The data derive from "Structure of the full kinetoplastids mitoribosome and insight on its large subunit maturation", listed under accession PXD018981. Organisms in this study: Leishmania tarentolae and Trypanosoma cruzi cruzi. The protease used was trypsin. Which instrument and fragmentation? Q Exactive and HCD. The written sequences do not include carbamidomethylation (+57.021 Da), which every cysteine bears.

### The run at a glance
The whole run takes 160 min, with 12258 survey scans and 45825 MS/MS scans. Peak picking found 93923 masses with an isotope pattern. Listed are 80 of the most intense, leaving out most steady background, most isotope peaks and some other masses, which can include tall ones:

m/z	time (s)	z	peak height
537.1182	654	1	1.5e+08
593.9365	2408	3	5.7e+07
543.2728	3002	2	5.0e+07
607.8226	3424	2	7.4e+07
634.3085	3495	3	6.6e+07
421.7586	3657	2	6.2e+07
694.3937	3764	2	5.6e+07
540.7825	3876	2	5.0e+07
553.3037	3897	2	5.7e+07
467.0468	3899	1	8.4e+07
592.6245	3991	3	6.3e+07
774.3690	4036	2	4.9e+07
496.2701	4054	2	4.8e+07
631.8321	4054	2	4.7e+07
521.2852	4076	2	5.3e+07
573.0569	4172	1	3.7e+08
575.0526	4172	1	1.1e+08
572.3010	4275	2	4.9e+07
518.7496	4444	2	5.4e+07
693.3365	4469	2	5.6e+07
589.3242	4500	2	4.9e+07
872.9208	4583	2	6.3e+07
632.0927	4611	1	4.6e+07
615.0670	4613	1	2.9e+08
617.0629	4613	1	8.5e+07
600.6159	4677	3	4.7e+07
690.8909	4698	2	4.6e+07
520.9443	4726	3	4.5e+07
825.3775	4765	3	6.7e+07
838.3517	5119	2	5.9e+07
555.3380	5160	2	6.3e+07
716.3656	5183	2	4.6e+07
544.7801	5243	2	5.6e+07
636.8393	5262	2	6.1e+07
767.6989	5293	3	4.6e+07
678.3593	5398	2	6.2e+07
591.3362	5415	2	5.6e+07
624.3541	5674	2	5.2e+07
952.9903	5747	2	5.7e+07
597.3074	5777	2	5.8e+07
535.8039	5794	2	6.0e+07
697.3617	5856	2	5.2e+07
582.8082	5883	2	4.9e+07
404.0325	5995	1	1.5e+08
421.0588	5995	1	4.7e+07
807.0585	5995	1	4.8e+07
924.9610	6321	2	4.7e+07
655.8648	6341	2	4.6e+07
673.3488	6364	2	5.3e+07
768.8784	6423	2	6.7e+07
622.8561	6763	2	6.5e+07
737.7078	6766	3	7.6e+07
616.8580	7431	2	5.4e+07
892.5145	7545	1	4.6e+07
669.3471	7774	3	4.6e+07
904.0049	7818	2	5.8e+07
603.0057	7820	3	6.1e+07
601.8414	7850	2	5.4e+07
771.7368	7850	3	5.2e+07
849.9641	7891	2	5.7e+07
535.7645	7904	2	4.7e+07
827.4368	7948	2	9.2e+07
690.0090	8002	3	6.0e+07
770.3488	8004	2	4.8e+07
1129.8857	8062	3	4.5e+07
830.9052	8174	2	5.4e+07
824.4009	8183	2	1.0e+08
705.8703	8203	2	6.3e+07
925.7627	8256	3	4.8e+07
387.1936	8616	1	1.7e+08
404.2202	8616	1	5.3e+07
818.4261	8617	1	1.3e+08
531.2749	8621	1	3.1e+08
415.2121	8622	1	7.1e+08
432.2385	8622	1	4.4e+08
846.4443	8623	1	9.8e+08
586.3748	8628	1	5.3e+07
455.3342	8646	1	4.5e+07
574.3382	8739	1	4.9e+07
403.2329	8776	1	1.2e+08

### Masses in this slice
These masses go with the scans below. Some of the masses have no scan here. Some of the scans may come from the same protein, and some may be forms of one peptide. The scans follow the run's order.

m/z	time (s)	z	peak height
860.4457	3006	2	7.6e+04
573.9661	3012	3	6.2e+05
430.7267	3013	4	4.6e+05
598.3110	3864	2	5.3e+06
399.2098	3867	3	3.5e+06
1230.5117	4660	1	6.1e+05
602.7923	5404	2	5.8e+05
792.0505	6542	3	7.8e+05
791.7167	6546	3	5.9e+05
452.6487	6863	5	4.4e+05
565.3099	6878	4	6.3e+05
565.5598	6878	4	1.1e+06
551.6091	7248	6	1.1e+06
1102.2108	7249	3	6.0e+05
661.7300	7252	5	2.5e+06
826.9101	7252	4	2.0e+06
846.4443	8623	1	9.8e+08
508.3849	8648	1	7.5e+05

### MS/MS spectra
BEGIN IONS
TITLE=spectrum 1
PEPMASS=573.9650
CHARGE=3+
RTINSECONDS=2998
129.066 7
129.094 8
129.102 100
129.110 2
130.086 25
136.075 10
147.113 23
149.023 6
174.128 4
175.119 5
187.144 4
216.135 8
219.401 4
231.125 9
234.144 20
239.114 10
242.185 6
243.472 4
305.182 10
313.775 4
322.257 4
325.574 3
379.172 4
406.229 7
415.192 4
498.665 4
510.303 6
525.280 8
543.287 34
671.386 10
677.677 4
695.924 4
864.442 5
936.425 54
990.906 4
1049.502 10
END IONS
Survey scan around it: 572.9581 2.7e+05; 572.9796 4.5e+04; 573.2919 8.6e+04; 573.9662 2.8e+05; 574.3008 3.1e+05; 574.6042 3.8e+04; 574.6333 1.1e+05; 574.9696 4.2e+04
Matched peaks: 147.113: y1 +K, 234.144: y2 +S, 305.182: y3 +A, 406.229: y4 +T, 543.287: y5 +H, 671.386: y6 +K, 129.066: b2 +AG, 936.425: b8, 1049.502: b9 +I, 129.102: y1-18, 130.086: y1-17, 216.135: y2-18, 525.280: y5-18, 239.114: int. HT, 242.185: int. IK, 136.075: immonium Y
Rank 1: AGMIREYDIKHTASK
Certainty: near certain, 99%

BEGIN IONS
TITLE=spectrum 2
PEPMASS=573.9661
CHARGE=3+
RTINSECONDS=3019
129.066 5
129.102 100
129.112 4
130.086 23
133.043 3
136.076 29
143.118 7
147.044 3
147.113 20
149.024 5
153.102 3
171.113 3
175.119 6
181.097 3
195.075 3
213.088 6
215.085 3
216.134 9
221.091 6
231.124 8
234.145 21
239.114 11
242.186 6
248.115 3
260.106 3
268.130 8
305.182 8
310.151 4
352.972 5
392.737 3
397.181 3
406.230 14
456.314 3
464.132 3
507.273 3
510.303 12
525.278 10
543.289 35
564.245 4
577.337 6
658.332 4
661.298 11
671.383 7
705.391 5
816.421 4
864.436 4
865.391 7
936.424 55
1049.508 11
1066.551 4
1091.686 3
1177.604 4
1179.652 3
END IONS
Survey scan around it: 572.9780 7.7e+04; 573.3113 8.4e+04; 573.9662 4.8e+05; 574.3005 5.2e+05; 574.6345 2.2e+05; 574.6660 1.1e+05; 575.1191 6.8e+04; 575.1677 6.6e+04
The same precursor as scan 1 and at about the same time. Shared peaks include that scan's b8, b9, y1, y2, y3, y4, y5 and y6.
Matched peaks: 147.113: y1 +K, 234.145: y2 +S, 305.182: y3 +A, 406.230: y4 +T, 543.289: y5 +H, 671.383: y6 +K, 392.737: y7(2+) +I, 129.066: b2 +AG, 260.106: b3 +M, 658.332: b6 +IRE, 936.424: b8 +YD, 1049.508: b9 +I, 1177.604: b10 +K, 129.102: y1-18, 130.086: y1-17, 216.134: y2-18, 525.278: y5-18, 816.421: y14-17(2+), 239.114: int. HT, 242.186: int. IK, 310.151: int. HTA, 397.181: int. HTAS, 564.245: int. REYD, 129.112: immonium R, 136.076: immonium Y
Rank 1: AGMIREYDIKHTASK
Certainty: near certain, 99%

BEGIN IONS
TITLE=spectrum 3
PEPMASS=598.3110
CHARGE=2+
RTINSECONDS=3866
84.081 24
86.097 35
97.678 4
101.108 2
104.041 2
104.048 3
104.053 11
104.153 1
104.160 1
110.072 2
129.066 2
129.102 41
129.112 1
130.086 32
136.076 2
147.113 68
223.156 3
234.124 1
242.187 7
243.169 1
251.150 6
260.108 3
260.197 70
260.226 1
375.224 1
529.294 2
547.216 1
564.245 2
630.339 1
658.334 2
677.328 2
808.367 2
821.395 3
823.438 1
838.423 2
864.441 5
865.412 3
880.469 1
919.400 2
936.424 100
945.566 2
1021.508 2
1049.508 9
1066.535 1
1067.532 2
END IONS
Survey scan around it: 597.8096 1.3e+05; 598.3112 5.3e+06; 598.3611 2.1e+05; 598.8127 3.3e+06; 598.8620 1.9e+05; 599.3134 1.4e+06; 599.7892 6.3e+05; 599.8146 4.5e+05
Relative to scan 1, the neutral mass is about 524.27 Da lighter. Shared peaks include scan 1's b2, b8, b9 and y1.
Matched peaks: 147.113: y1 +K, 260.197: y2 +I, 375.224: y3 +D, 823.438: y6 +REY, 129.066: b2 +AG, 260.108: b3 +M, 529.294: b5 +IR, 658.334: b6 +E, 821.395: b7 +Y, 936.424: b8 +D, 1049.508: b9 +I, 129.102: y1-18, 130.086: y1-17, 242.187: y2-18, 243.169: y2-17, 919.400: b8-17, 630.339: a6, 1021.508: a9, 564.245: int. REYD, 84.081: immonium K-17, 86.097: immonium L/I, 101.108: immonium K, 104.053: immonium M, 129.112: immonium R, 136.076: immonium Y
Rank 1: AGMIREYDIK
Certainty: near certain, 99%

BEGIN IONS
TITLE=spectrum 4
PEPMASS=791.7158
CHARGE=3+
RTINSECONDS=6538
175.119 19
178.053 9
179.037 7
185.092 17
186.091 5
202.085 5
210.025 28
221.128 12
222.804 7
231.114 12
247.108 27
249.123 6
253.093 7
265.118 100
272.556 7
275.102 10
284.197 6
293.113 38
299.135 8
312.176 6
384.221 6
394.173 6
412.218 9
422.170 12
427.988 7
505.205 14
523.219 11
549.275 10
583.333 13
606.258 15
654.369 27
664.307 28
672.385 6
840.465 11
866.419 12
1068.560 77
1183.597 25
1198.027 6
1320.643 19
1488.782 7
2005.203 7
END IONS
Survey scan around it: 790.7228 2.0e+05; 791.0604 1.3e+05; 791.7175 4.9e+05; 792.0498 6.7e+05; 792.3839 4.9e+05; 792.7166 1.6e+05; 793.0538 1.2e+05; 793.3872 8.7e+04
Matched peaks: 175.119: y1 +R, 312.176: y2 +H, 583.333: y5 +TGL, 654.369: y6 +A, 840.465: y8 +SV, 1068.560: y10 +PM, 1183.597: y11 +D, 1320.643: y12 +H, 866.419: y16(2+), 293.113: b2 +EY, 412.218: y8-17(2+), 275.102: b2-18, 422.170: b3-18, 523.219: b4-18, 265.118: a2, 185.092: int. PS, 221.128: int. FT-28, 231.114: int. FT-18, 249.123: int. FT, 253.093: int. HD, 299.135: int. PSN, 549.275: int. PSNLH, 664.307: int. PSNLHD
Rank 1: EYFTTPSNLHDPMSVATGLHR
Certainty: near certain, 99%

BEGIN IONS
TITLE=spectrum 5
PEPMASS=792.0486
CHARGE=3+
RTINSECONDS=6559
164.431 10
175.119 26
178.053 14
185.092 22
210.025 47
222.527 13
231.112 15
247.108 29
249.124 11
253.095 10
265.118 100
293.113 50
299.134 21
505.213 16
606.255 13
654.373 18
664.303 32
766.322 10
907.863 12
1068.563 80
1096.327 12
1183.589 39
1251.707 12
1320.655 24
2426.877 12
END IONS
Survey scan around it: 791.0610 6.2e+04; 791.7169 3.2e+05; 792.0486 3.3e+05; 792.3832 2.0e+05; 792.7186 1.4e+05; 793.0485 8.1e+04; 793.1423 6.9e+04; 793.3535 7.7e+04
Matched peaks: 175.119: y1 +R, 654.373: y6, 1068.563: y10, 1183.589: y11 +D, 1320.655: y12 +H, 293.113: b2 +EY, 265.118: a2, 185.092: int. PS, 231.112: int. FT-18, 249.124: int. FT, 253.095: int. HD, 299.134: int. PSN, 664.303: int. PSNLHD
Rank 1: EYFTTPSNLHDPMSVATGLHR isolated at M+1
Certainty: very likely, 90%

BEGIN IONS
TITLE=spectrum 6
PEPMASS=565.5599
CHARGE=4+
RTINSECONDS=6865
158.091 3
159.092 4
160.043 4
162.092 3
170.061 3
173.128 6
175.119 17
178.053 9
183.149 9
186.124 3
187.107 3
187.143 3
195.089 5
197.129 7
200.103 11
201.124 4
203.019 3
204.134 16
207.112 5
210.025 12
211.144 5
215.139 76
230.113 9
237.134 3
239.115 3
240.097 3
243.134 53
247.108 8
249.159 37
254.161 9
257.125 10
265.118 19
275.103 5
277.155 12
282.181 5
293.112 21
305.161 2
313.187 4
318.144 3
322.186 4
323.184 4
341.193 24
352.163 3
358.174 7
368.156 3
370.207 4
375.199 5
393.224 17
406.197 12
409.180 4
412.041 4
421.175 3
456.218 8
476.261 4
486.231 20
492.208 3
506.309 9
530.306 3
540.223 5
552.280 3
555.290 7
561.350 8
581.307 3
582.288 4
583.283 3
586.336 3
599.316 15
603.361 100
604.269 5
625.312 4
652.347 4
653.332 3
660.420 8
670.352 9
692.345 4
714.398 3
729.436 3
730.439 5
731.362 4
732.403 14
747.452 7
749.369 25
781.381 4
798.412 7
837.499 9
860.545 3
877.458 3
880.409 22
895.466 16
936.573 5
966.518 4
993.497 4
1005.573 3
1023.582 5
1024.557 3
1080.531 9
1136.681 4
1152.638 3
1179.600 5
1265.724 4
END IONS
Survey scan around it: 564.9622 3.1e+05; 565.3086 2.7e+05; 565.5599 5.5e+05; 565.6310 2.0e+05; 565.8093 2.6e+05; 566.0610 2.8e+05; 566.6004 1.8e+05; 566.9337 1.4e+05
Matched peaks: 204.134: y2 +GK, 341.193: y3 +H, 456.218: y4 +D, 555.290: y5 +V, 692.345: y6 +H, 749.369: y7 +G, 880.409: y8 +M, 993.497: y9 +I, 1080.531: y10 +S, 1179.600: y11 +V, 243.134: b2 +IE, 406.197: b3 +Y, 1265.724: b11, 186.124: y2-18, 187.107: y2-17, 323.184: y3-18, 731.362: y7-18, 215.139: a2, 352.163: int. HVD, 409.180: int. GHVD, 530.306: int. YLPR, 561.350: int. PRPPI, 660.420: int. PRPPIV
Rank 1: IEYLPRPPIVSIMGHVDHGK isolated at M+1
Certainty: near certain, 99%

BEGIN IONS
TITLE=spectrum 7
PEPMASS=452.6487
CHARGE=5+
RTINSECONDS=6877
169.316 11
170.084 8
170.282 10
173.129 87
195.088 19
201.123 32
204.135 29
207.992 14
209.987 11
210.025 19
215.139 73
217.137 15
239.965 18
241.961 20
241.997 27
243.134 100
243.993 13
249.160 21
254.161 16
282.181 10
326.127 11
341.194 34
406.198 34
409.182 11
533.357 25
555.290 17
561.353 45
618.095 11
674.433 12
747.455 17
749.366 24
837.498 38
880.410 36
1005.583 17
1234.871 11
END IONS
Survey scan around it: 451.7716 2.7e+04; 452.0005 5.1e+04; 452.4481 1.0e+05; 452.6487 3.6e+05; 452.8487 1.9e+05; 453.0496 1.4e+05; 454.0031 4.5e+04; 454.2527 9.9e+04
Matched peaks: 204.135: y2 +GK, 341.194: y3 +H, 555.290: y5 +VD, 749.366: y7 +GH, 880.410: y8 +M, 243.134: b2 +IE, 406.198: b3 +Y, 215.139: a2, 326.127: int. MGH, 409.182: int. GHVD, 561.353: int. PRPPI
Rank 1: IEYLPRPPIVSIMGHVDHGK isolated at M+1
Certainty: very likely, 90%

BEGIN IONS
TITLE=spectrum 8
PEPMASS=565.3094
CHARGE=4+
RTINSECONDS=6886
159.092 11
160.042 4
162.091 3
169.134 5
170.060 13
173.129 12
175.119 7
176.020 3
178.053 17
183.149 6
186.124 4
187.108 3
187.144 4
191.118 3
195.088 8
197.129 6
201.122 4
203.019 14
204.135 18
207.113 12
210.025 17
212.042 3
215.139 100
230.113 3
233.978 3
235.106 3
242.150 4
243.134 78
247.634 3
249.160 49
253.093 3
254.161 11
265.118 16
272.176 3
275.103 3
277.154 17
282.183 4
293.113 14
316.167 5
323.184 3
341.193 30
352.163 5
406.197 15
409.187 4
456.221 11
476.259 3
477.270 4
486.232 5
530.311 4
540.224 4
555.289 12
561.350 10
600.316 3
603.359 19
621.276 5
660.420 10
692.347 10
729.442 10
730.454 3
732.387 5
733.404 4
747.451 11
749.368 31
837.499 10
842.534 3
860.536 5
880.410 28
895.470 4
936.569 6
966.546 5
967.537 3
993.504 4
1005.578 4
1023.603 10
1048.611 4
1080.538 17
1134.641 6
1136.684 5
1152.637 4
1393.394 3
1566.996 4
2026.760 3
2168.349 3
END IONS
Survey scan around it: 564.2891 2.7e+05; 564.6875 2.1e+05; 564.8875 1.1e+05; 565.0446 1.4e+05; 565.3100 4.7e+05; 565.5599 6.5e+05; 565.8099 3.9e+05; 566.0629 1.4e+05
Matched peaks: 204.135: y2 +GK, 341.193: y3 +H, 456.221: y4 +D, 555.289: y5 +V, 692.347: y6 +H, 749.368: y7 +G, 880.410: y8 +M, 993.504: y9 +I, 243.134: b2 +IE, 406.197: b3 +Y, 966.546: b8, 186.124: y2-18, 187.108: y2-17, 323.184: y3-18, 215.139: a2, 173.129: int. SI-28, 195.088: int. GH, 201.122: int. SI, 249.160: int. YL-28, 253.093: int. DH, 254.161: int. PR, 265.118: int. EY-28, 275.103: int. EY-18, 277.154: int. YL, 293.113: int. EY, 352.163: int. HVD, 530.311: int. YLPR, 561.350: int. PRPPI, 660.420: int. PRPPIV
Rank 1: IEYLPRPPIVSIMGHVDHGK
Certainty: near certain, 99%

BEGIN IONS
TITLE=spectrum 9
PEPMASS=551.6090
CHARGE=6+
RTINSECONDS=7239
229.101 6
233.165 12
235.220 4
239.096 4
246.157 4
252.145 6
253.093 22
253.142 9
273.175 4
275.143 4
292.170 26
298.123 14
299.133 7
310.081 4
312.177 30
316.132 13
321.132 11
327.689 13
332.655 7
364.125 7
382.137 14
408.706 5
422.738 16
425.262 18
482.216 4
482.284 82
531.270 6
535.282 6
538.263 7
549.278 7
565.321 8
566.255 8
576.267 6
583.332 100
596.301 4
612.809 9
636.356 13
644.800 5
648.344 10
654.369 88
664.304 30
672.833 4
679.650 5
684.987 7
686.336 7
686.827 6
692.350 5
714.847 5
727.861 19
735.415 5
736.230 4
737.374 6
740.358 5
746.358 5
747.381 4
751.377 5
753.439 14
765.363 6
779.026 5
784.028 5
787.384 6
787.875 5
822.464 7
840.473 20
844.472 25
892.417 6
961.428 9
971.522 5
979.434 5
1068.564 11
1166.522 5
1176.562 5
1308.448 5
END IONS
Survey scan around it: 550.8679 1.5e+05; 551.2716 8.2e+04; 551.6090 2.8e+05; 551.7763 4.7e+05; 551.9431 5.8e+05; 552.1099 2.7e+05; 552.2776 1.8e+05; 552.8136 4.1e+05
Relative to scan 4, the neutral mass is about 931.48 Da heavier. Shared peaks include that scan's y2, y5, y6, y8 and y10.
Matched peaks: 312.177: y2 +HR, 425.262: y3 +L, 482.284: y4 +G, 583.332: y5 +T, 292.170: y5(2+), 654.369: y6 +A, 327.689: y6(2+), 753.439: y7 +V, 840.473: y8 +S, 971.522: y9 +M, 1068.564: y10 +P, 566.255: b5, 531.270: b9(2+), 612.809: b10(2+) +Y, 686.336: b11(2+) +F, 787.384: b13(2+) +TT, 746.358: b19(3+), 565.321: y5-18, 636.356: y6-18, 735.415: y7-18, 822.464: y8-18, 727.861: b12-18(2+), 538.263: a5, 229.101: int. PM, 253.093: int. DH, 298.123: int. PMS-18, 299.133: int. PSN, 316.132: int. PMS, 364.125: int. EDH-18, 382.137: int. EDH, 549.278: int. PSNLH, 664.304: int. PSNLHD
Rank 1: ALEDHPLREYFTTPSNLHDPMSVATGLHR
Certainty: near certain, 99%

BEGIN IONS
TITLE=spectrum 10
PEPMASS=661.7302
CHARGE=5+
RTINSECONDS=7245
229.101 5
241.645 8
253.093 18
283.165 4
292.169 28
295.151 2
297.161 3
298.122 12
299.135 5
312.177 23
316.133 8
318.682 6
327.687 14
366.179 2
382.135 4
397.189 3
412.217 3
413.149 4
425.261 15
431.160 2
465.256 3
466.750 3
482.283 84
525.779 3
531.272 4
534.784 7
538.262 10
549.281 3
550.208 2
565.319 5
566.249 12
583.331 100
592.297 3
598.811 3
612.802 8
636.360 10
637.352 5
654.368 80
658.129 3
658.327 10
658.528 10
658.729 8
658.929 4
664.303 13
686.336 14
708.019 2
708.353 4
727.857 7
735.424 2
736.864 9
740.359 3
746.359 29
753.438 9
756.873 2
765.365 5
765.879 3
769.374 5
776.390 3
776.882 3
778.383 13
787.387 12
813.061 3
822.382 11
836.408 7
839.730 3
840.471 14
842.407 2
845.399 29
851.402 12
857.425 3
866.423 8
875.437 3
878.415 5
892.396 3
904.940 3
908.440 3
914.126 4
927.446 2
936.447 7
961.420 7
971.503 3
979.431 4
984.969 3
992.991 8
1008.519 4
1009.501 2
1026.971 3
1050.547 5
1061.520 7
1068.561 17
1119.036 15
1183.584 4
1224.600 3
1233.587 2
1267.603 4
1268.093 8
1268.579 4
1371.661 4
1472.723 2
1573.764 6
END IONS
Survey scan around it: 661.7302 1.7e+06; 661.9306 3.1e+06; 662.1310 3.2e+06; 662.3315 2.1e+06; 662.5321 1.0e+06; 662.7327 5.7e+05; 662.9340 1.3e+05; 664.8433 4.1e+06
Same neutral mass as scan 9, at another charge and at about the same time. The peaks in common include that scan's y5, y5(2+), y6, y6(2+), y7, y8, y9 and y10.
Matched peaks: 312.177: y2 +HR, 425.261: y3 +L, 482.283: y4 +G, 241.645: y4(2+), 583.331: y5 +T, 292.169: y5(2+), 654.368: y6 +A, 327.687: y6(2+), 753.438: y7 +V, 840.471: y8 +S, 971.503: y9 +M, 1068.561: y10 +P, 534.784: y10(2+), 1183.584: y11 +D, 592.297: y11(2+), 866.423: y16(2+), 566.249: b5, 776.390: b7 +PL, 466.750: b8(2+) +R, 531.272: b9(2+) +E, 1224.600: b10 +Y, 612.802: b10(2+), 1371.661: b11 +F, 686.336: b11(2+), 1472.723: b12 +T, 736.864: b12(2+), 1573.764: b13 +T, 787.387: b13(2+), 936.447: b16(2+) +PSN, 992.991: b17(2+) +L, 708.019: b18(3+) +H, 1119.036: b19(2+) +D, 746.359: b19(3+), 822.382: b21(3+) +PM, 851.402: b22(3+) +S, 295.151: y2-17, 465.256: y4-17, 565.319: y5-18, 283.165: y5-18(2+), 636.360: y6-18, 318.682: y6-18(2+), 735.424: y7-18, 1050.547: y10-18, 525.779: y10-18(2+), 765.879: y14-17(2+), 857.425: y16-18(2+), 908.440: y17-17(2+), 727.857: b12-18(2+), 778.383: b13-18(2+), 927.446: b16-18(2+), 1267.603: b22-18(2+), 1268.093: b22-17(2+), 538.262: a5, 658.129: precursor-18(5+), 658.327: precursor-17(5+), 229.101: int. PM, 253.093: int. DH, 298.122: int. PMS-18, 299.135: int. PSN, 316.133: int. PMS, 366.179: int. LHD, 382.135: int. EDH, 412.217: int. PSNL, 431.160: int. DPMS, 549.281: int. PSNLH, 664.303: int. PSNLHD, 658.528: precursor-17(5+)+i, 658.729: precursor-17(5+)+2i, 658.929: precursor-17(5+)+3i, 708.353: b18(3+)+i
Rank 1: ALEDHPLREYFTTPSNLHDPMSVATGLHR
Certainty: near certain, 99%

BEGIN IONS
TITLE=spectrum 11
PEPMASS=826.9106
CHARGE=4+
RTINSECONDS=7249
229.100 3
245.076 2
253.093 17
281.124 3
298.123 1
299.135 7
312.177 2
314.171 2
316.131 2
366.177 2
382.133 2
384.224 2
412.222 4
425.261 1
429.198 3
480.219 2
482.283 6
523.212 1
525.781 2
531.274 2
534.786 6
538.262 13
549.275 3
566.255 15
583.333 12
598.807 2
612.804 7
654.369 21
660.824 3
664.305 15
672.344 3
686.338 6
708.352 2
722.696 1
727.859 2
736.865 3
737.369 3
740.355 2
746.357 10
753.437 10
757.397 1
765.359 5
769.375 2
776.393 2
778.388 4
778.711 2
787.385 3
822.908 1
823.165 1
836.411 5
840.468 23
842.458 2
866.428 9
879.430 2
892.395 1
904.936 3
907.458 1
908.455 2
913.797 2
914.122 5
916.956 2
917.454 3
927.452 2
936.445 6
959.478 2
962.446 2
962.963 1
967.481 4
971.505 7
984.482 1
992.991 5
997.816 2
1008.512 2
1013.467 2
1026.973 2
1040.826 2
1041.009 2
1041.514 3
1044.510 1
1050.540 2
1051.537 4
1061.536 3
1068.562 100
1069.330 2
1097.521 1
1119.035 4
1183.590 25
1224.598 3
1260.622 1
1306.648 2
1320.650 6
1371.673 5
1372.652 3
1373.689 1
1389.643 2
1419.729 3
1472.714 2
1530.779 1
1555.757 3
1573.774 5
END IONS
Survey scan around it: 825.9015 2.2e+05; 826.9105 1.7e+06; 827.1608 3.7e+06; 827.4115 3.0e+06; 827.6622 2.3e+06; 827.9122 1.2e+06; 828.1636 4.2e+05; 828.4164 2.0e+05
The same neutral mass as scan 10, at another charge and at about the same time. Recurring here: that scan's y6, y7, y8, y9, y10, y10(2+), y11 and y16(2+).
Matched peaks: 312.177: y2 +HR, 425.261: y3 +L, 482.283: y4 +G, 583.333: y5 +T, 654.369: y6 +A, 753.437: y7 +V, 840.468: y8 +S, 971.505: y9 +M, 1068.562: y10 +P, 534.786: y10(2+), 1183.590: y11 +D, 1320.650: y12 +H, 660.824: y12(2+), 866.428: y16(2+), 916.956: y17(2+) +T, 967.481: y18(2+) +T, 1041.009: y19(2+) +F, 913.797: y24(3+), 959.478: y25(3+) +H, 997.816: y26(3+) +D, 1040.826: y27(3+) +E, 314.171: b3 +ALE, 429.198: b4 +D, 566.255: b5 +H, 776.393: b7 +PL, 1061.536: b9 +RE, 531.274: b9(2+), 1224.598: b10 +Y, 612.804: b10(2+), 1371.673: b11 +F, 686.338: b11(2+), 1472.714: b12 +T, 736.865: b12(2+), 1573.774: b13 +T, 787.385: b13(2+), 879.430: b15(2+) +PS, 936.445: b16(2+) +N, 992.991: b17(2+) +L, 1119.035: b19(2+) +HD, 746.357: b19(3+), 778.711: b20(3+) +P, 412.222: y8-17(2+), 1050.540: y10-18, 1051.537: y10-17, 525.781: y10-18(2+), 1044.510: b9-17, 727.859: b12-18(2+), 1555.757: b13-18, 778.388: b13-18(2+), 927.452: b16-18(2+), 984.482: b17-17(2+), 538.262: a5, 229.100: int. PM, 245.076: int. ED, 253.093: int. DH, 281.124: int. PSN-18, 298.123: int. PMS-18, 299.135: int. PSN, 316.131: int. PMS, 366.177: int. LHD, 382.133: int. EDH, 480.219: int. NLHD, 549.275: int. PSNLH, 664.305: int. PSNLHD, 737.369: b12(2+)+i, 917.454: y17(2+)+i, 1041.514: y19(2+)+i
Rank 1: ALEDHPLREYFTTPSNLHDPMSVATGLHR
Certainty: near certain, 99%

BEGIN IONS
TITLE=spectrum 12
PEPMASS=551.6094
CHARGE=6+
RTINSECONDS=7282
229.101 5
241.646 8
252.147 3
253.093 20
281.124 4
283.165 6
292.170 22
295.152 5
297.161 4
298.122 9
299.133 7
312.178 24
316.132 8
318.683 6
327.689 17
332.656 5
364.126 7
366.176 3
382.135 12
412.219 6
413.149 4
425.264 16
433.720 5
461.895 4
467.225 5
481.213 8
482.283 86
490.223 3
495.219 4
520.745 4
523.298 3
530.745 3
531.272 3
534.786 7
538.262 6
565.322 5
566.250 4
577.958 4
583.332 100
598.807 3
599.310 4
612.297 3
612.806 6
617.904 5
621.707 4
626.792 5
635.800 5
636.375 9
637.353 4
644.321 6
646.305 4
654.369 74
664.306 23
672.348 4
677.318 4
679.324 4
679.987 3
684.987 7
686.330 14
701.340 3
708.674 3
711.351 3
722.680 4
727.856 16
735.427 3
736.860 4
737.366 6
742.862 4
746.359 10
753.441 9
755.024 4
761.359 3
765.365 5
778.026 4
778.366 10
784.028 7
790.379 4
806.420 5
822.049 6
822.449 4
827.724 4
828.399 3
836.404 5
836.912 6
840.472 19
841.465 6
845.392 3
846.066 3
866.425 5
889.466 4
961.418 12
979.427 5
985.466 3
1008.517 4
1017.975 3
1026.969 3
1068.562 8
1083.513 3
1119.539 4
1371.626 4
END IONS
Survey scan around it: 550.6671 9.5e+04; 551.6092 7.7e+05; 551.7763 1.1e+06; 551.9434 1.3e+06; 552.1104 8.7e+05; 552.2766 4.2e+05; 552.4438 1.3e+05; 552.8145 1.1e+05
Same neutral mass as scan 11, at another charge. Recurring here: scan 11's y4, y5, y6, y7, y8, y10, y10(2+) and y16(2+).
Matched peaks: 312.178: y2 +HR, 425.264: y3 +L, 482.283: y4 +G, 241.646: y4(2+), 583.332: y5 +T, 292.170: y5(2+), 654.369: y6 +A, 327.689: y6(2+), 753.441: y7 +V, 840.472: y8 +S, 1068.562: y10 +PM, 534.786: y10(2+), 866.425: y16(2+), 577.958: y16(3+), 531.272: b9(2+), 612.806: b10(2+) +Y, 736.860: b12(2+) +FT, 746.359: b19(3+), 295.152: y2-17, 565.322: y5-18, 283.165: y5-18(2+), 318.683: y6-18(2+), 735.427: y7-18, 727.856: b12-18(2+), 229.101: int. PM, 253.093: int. DH, 281.124: int. PSN-18, 298.122: int. PMS-18, 299.133: int. PSN, 316.132: int. PMS, 364.126: int. EDH-18, 366.176: int. LHD, 382.135: int. EDH, 412.219: int. PSNL, 495.219: int. LEDH, 664.306: int. PSNLHD, 806.420: int. PLREYF, 737.366: b12(2+)+i
Rank 1: ALEDHPLREYFTTPSNLHDPMSVATGLHR
Certainty: near certain, 99%

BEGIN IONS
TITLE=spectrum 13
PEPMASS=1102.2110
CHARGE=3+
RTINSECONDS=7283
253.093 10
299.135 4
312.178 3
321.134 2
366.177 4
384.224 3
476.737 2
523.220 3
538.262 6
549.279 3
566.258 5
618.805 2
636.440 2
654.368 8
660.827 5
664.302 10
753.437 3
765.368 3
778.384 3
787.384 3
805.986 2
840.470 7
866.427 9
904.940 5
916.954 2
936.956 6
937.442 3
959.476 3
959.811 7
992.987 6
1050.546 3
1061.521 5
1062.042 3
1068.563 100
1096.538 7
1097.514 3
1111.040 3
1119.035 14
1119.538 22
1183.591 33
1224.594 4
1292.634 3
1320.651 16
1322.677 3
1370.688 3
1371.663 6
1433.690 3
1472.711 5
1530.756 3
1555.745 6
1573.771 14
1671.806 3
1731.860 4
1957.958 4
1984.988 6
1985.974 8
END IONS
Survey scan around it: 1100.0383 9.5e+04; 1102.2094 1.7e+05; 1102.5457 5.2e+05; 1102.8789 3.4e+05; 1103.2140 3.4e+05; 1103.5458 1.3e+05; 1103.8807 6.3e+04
Same neutral mass as scan 9, at another charge. Shared peaks include that scan's b5, b13(2+), y2, y6, y7, y8 and y10.
Matched peaks: 312.178: y2 +HR, 654.368: y6, 753.437: y7 +V, 840.470: y8 +S, 1068.563: y10 +PM, 1183.591: y11 +D, 1320.651: y12 +H, 660.827: y12(2+), 1731.860: y16, 866.427: y16(2+), 916.954: y17(2+) +T, 566.258: b5, 1224.594: b10, 1371.663: b11 +F, 1472.711: b12 +T, 1573.771: b13 +T, 787.384: b13(2+), 1984.988: b17, 992.987: b17(2+), 1119.035: b19(2+) +HD, 1050.546: y10-18, 1530.756: y14-17, 1555.745: b13-18, 778.384: b13-18(2+), 538.262: a5, 1096.538: precursor-17(3+), 253.093: int. DH, 299.135: int. PSN, 366.177: int. LHD, 549.279: int. PSNLH, 664.302: int. PSNLHD, 1119.538: b19(2+)+i
Rank 1: ALEDHPLREYFTTPSNLHDPMSVATGLHR
Certainty: very likely, 90%

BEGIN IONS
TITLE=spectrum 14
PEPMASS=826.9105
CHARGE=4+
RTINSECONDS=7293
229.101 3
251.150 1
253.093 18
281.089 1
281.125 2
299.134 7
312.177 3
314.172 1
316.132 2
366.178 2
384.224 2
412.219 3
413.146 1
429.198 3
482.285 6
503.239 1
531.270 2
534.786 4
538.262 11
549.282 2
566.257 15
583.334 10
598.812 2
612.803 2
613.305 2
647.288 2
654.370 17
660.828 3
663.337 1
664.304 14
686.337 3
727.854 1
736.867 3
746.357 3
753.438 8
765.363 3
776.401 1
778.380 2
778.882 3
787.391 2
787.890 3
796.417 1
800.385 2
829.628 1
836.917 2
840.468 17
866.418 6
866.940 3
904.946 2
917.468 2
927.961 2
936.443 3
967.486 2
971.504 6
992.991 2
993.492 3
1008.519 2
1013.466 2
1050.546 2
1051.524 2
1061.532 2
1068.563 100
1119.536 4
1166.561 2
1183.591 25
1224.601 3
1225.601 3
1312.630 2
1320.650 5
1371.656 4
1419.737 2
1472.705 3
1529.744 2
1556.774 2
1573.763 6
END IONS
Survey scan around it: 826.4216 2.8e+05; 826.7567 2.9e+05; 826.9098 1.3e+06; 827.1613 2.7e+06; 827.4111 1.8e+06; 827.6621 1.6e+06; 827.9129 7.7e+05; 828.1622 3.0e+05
Same neutral mass as scan 12, in a different charge state and at about the same time. Shared peaks include scan 12's y2, y4, y5, y6, y7, y8, y10 and y10(2+).
Matched peaks: 312.177: y2 +HR, 482.285: y4 +GL, 583.334: y5 +T, 654.370: y6 +A, 753.438: y7 +V, 840.468: y8 +S, 971.504: y9 +M, 1068.563: y10 +P, 534.786: y10(2+), 1183.591: y11 +D, 1320.650: y12 +H, 660.828: y12(2+), 967.486: y18(2+), 314.172: b3 +ALE, 429.198: b4 +D, 566.257: b5 +H, 776.401: b7 +PL, 1061.532: b9 +RE, 531.270: b9(2+), 1224.601: b10 +Y, 612.803: b10(2+), 1371.656: b11 +F, 686.337: b11(2+), 1472.705: b12 +T, 736.867: b12(2+), 1573.763: b13 +T, 787.391: b13(2+), 936.443: b16(2+) +PSN, 992.991: b17(2+) +L, 746.357: b19(3+) +HD, 412.219: y8-17(2+), 1050.546: y10-18, 1051.524: y10-17, 1166.561: y11-17, 1529.744: y14-18, 727.854: b12-18(2+), 778.380: b13-18(2+), 778.882: b13-17(2+), 1556.774: b28-18(2+), 538.262: a5, 229.101: int. PM, 251.150: int. LH, 253.093: int. DH, 281.125: int. PSN-18, 299.134: int. PSN, 316.132: int. PMS, 366.178: int. LHD, 549.282: int. PSNLH, 664.304: int. PSNLHD, 613.305: b10(2+)+i, 787.890: b13(2+)+i, 993.492: b17(2+)+i, 1225.601: b10+i
Rank 1: ALEDHPLREYFTTPSNLHDPMSVATGLHR
Certainty: near certain, 99%

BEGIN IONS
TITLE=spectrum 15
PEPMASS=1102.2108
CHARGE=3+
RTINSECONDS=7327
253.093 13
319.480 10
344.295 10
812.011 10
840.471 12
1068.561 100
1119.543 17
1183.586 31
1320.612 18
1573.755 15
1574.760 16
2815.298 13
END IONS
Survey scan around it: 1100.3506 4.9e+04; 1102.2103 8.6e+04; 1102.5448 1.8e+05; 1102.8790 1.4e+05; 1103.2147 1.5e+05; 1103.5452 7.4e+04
The same precursor as scan 13. Recurring here: scan 13's b13, y8, y10 and y11.
Matched peaks: 840.471: y8, 1068.561: y10 +PM, 1183.586: y11 +D, 1573.755: b13, 253.093: int. DH, 1574.760: b13+i
Rank 1: ALEDHPLREYFTTPSNLHDPMSVATGLHR
Certainty: toss-up, 60%

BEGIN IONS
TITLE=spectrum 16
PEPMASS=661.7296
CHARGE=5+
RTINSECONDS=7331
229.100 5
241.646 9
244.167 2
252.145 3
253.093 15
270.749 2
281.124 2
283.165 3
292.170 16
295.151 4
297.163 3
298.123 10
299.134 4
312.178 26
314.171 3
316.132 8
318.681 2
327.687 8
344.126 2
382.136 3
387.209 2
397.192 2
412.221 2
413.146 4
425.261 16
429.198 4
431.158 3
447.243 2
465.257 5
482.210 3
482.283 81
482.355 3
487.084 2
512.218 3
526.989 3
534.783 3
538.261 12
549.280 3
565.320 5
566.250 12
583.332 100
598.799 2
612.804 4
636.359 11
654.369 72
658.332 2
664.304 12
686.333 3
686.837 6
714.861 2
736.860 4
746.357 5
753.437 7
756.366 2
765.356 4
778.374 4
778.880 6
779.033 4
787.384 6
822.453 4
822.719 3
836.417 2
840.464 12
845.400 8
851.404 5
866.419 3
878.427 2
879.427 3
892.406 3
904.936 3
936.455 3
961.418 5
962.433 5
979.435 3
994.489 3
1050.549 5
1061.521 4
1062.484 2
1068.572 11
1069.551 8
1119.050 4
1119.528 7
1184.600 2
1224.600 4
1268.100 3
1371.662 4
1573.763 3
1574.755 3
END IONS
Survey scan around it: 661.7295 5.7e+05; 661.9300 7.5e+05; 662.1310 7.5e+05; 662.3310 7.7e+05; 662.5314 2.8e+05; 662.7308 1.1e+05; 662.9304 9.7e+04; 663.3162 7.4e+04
Same neutral mass as scan 13, in a different charge state. The peaks in common include that scan's b11, b13, b13(2+), y2, y6, y7, y8 and y10.
Matched peaks: 312.178: y2 +HR, 425.261: y3 +L, 482.283: y4 +G, 241.646: y4(2+), 583.332: y5 +T, 292.170: y5(2+), 654.369: y6 +A, 327.687: y6(2+), 753.437: y7 +V, 840.464: y8 +S, 1068.572: y10 +PM, 534.783: y10(2+), 314.171: b3 +ALE, 429.198: b4 +D, 566.250: b5 +H, 1224.600: b10, 612.804: b10(2+), 1371.662: b11 +F, 686.333: b11(2+), 736.860: b12(2+) +T, 1573.763: b13 +T, 787.384: b13(2+), 879.427: b15(2+) +PS, 936.455: b16(2+) +N, 746.357: b19(3+) +LHD, 851.404: b22(3+) +PMS, 295.151: y2-17, 465.257: y4-17, 565.320: y5-18, 283.165: y5-18(2+), 636.359: y6-18, 318.681: y6-18(2+), 822.453: y8-18, 412.221: y8-17(2+), 1050.549: y10-18, 778.374: b13-18(2+), 778.880: b13-17(2+), 1268.100: b22-17(2+), 538.261: a5, 658.332: precursor-17(5+), 229.100: int. PM, 253.093: int. DH, 281.124: int. PSN-18, 298.123: int. PMS-18, 299.134: int. PSN, 316.132: int. PMS, 344.126: int. DPM, 382.136: int. EDH, 431.158: int. DPMS, 549.280: int. PSNLH, 664.304: int. PSNLHD, 1574.755: b13+i
Rank 1: ALEDHPLREYFTTPSNLHDPMSVATGLHR
Certainty: near certain, 99%

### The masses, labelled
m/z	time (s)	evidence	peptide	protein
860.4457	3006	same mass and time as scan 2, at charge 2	AGMIREYDIKHTASK	Translation initiation factor IF-2, chloroplastic (A0A640KHR1)
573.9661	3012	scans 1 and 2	AGMIREYDIKHTASK	Translation initiation factor IF-2, chloroplastic (A0A640KHR1)
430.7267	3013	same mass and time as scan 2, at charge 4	AGMIREYDIKHTASK	Translation initiation factor IF-2, chloroplastic (A0A640KHR1)
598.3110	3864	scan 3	AGMIREYDIK	Translation initiation factor IF-2, chloroplastic (A0A640KHR1)
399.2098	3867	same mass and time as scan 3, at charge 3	AGMIREYDIK	Translation initiation factor IF-2, chloroplastic (A0A640KHR1)
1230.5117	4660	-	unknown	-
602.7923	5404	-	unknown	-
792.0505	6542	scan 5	EYFTTPSNLHDPMSVATGLHR isolated at M+1	Translation initiation factor IF-2, chloroplastic (A0A640KHR1)
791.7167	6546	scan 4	EYFTTPSNLHDPMSVATGLHR	Translation initiation factor IF-2, chloroplastic (A0A640KHR1)
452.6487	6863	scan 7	IEYLPRPPIVSIMGHVDHGK isolated at M+1	Translation initiation factor IF-2, chloroplastic (A0A640KHR1)
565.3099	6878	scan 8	IEYLPRPPIVSIMGHVDHGK	Translation initiation factor IF-2, chloroplastic (A0A640KHR1)
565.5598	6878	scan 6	IEYLPRPPIVSIMGHVDHGK isolated at M+1	Translation initiation factor IF-2, chloroplastic (A0A640KHR1)
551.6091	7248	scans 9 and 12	ALEDHPLREYFTTPSNLHDPMSVATGLHR	Translation initiation factor IF-2, chloroplastic (A0A640KHR1)
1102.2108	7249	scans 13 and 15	ALEDHPLREYFTTPSNLHDPMSVATGLHR	Translation initiation factor IF-2, chloroplastic (A0A640KHR1)
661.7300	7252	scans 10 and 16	ALEDHPLREYFTTPSNLHDPMSVATGLHR	Translation initiation factor IF-2, chloroplastic (A0A640KHR1)
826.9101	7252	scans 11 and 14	ALEDHPLREYFTTPSNLHDPMSVATGLHR	Translation initiation factor IF-2, chloroplastic (A0A640KHR1)
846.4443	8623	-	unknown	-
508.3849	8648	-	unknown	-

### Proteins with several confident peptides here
- Scans 1, 2, 3, 4, 5, 6, 7, 8, 9, 10, 11, 12, 13, 14 and 16: 5 peptides of Translation initiation factor IF-2, chloroplastic (LtaPh_2211900, A0A640KHR1). These scans cover residues 200-263 of its 844 residues. Scan 15 may belong here too.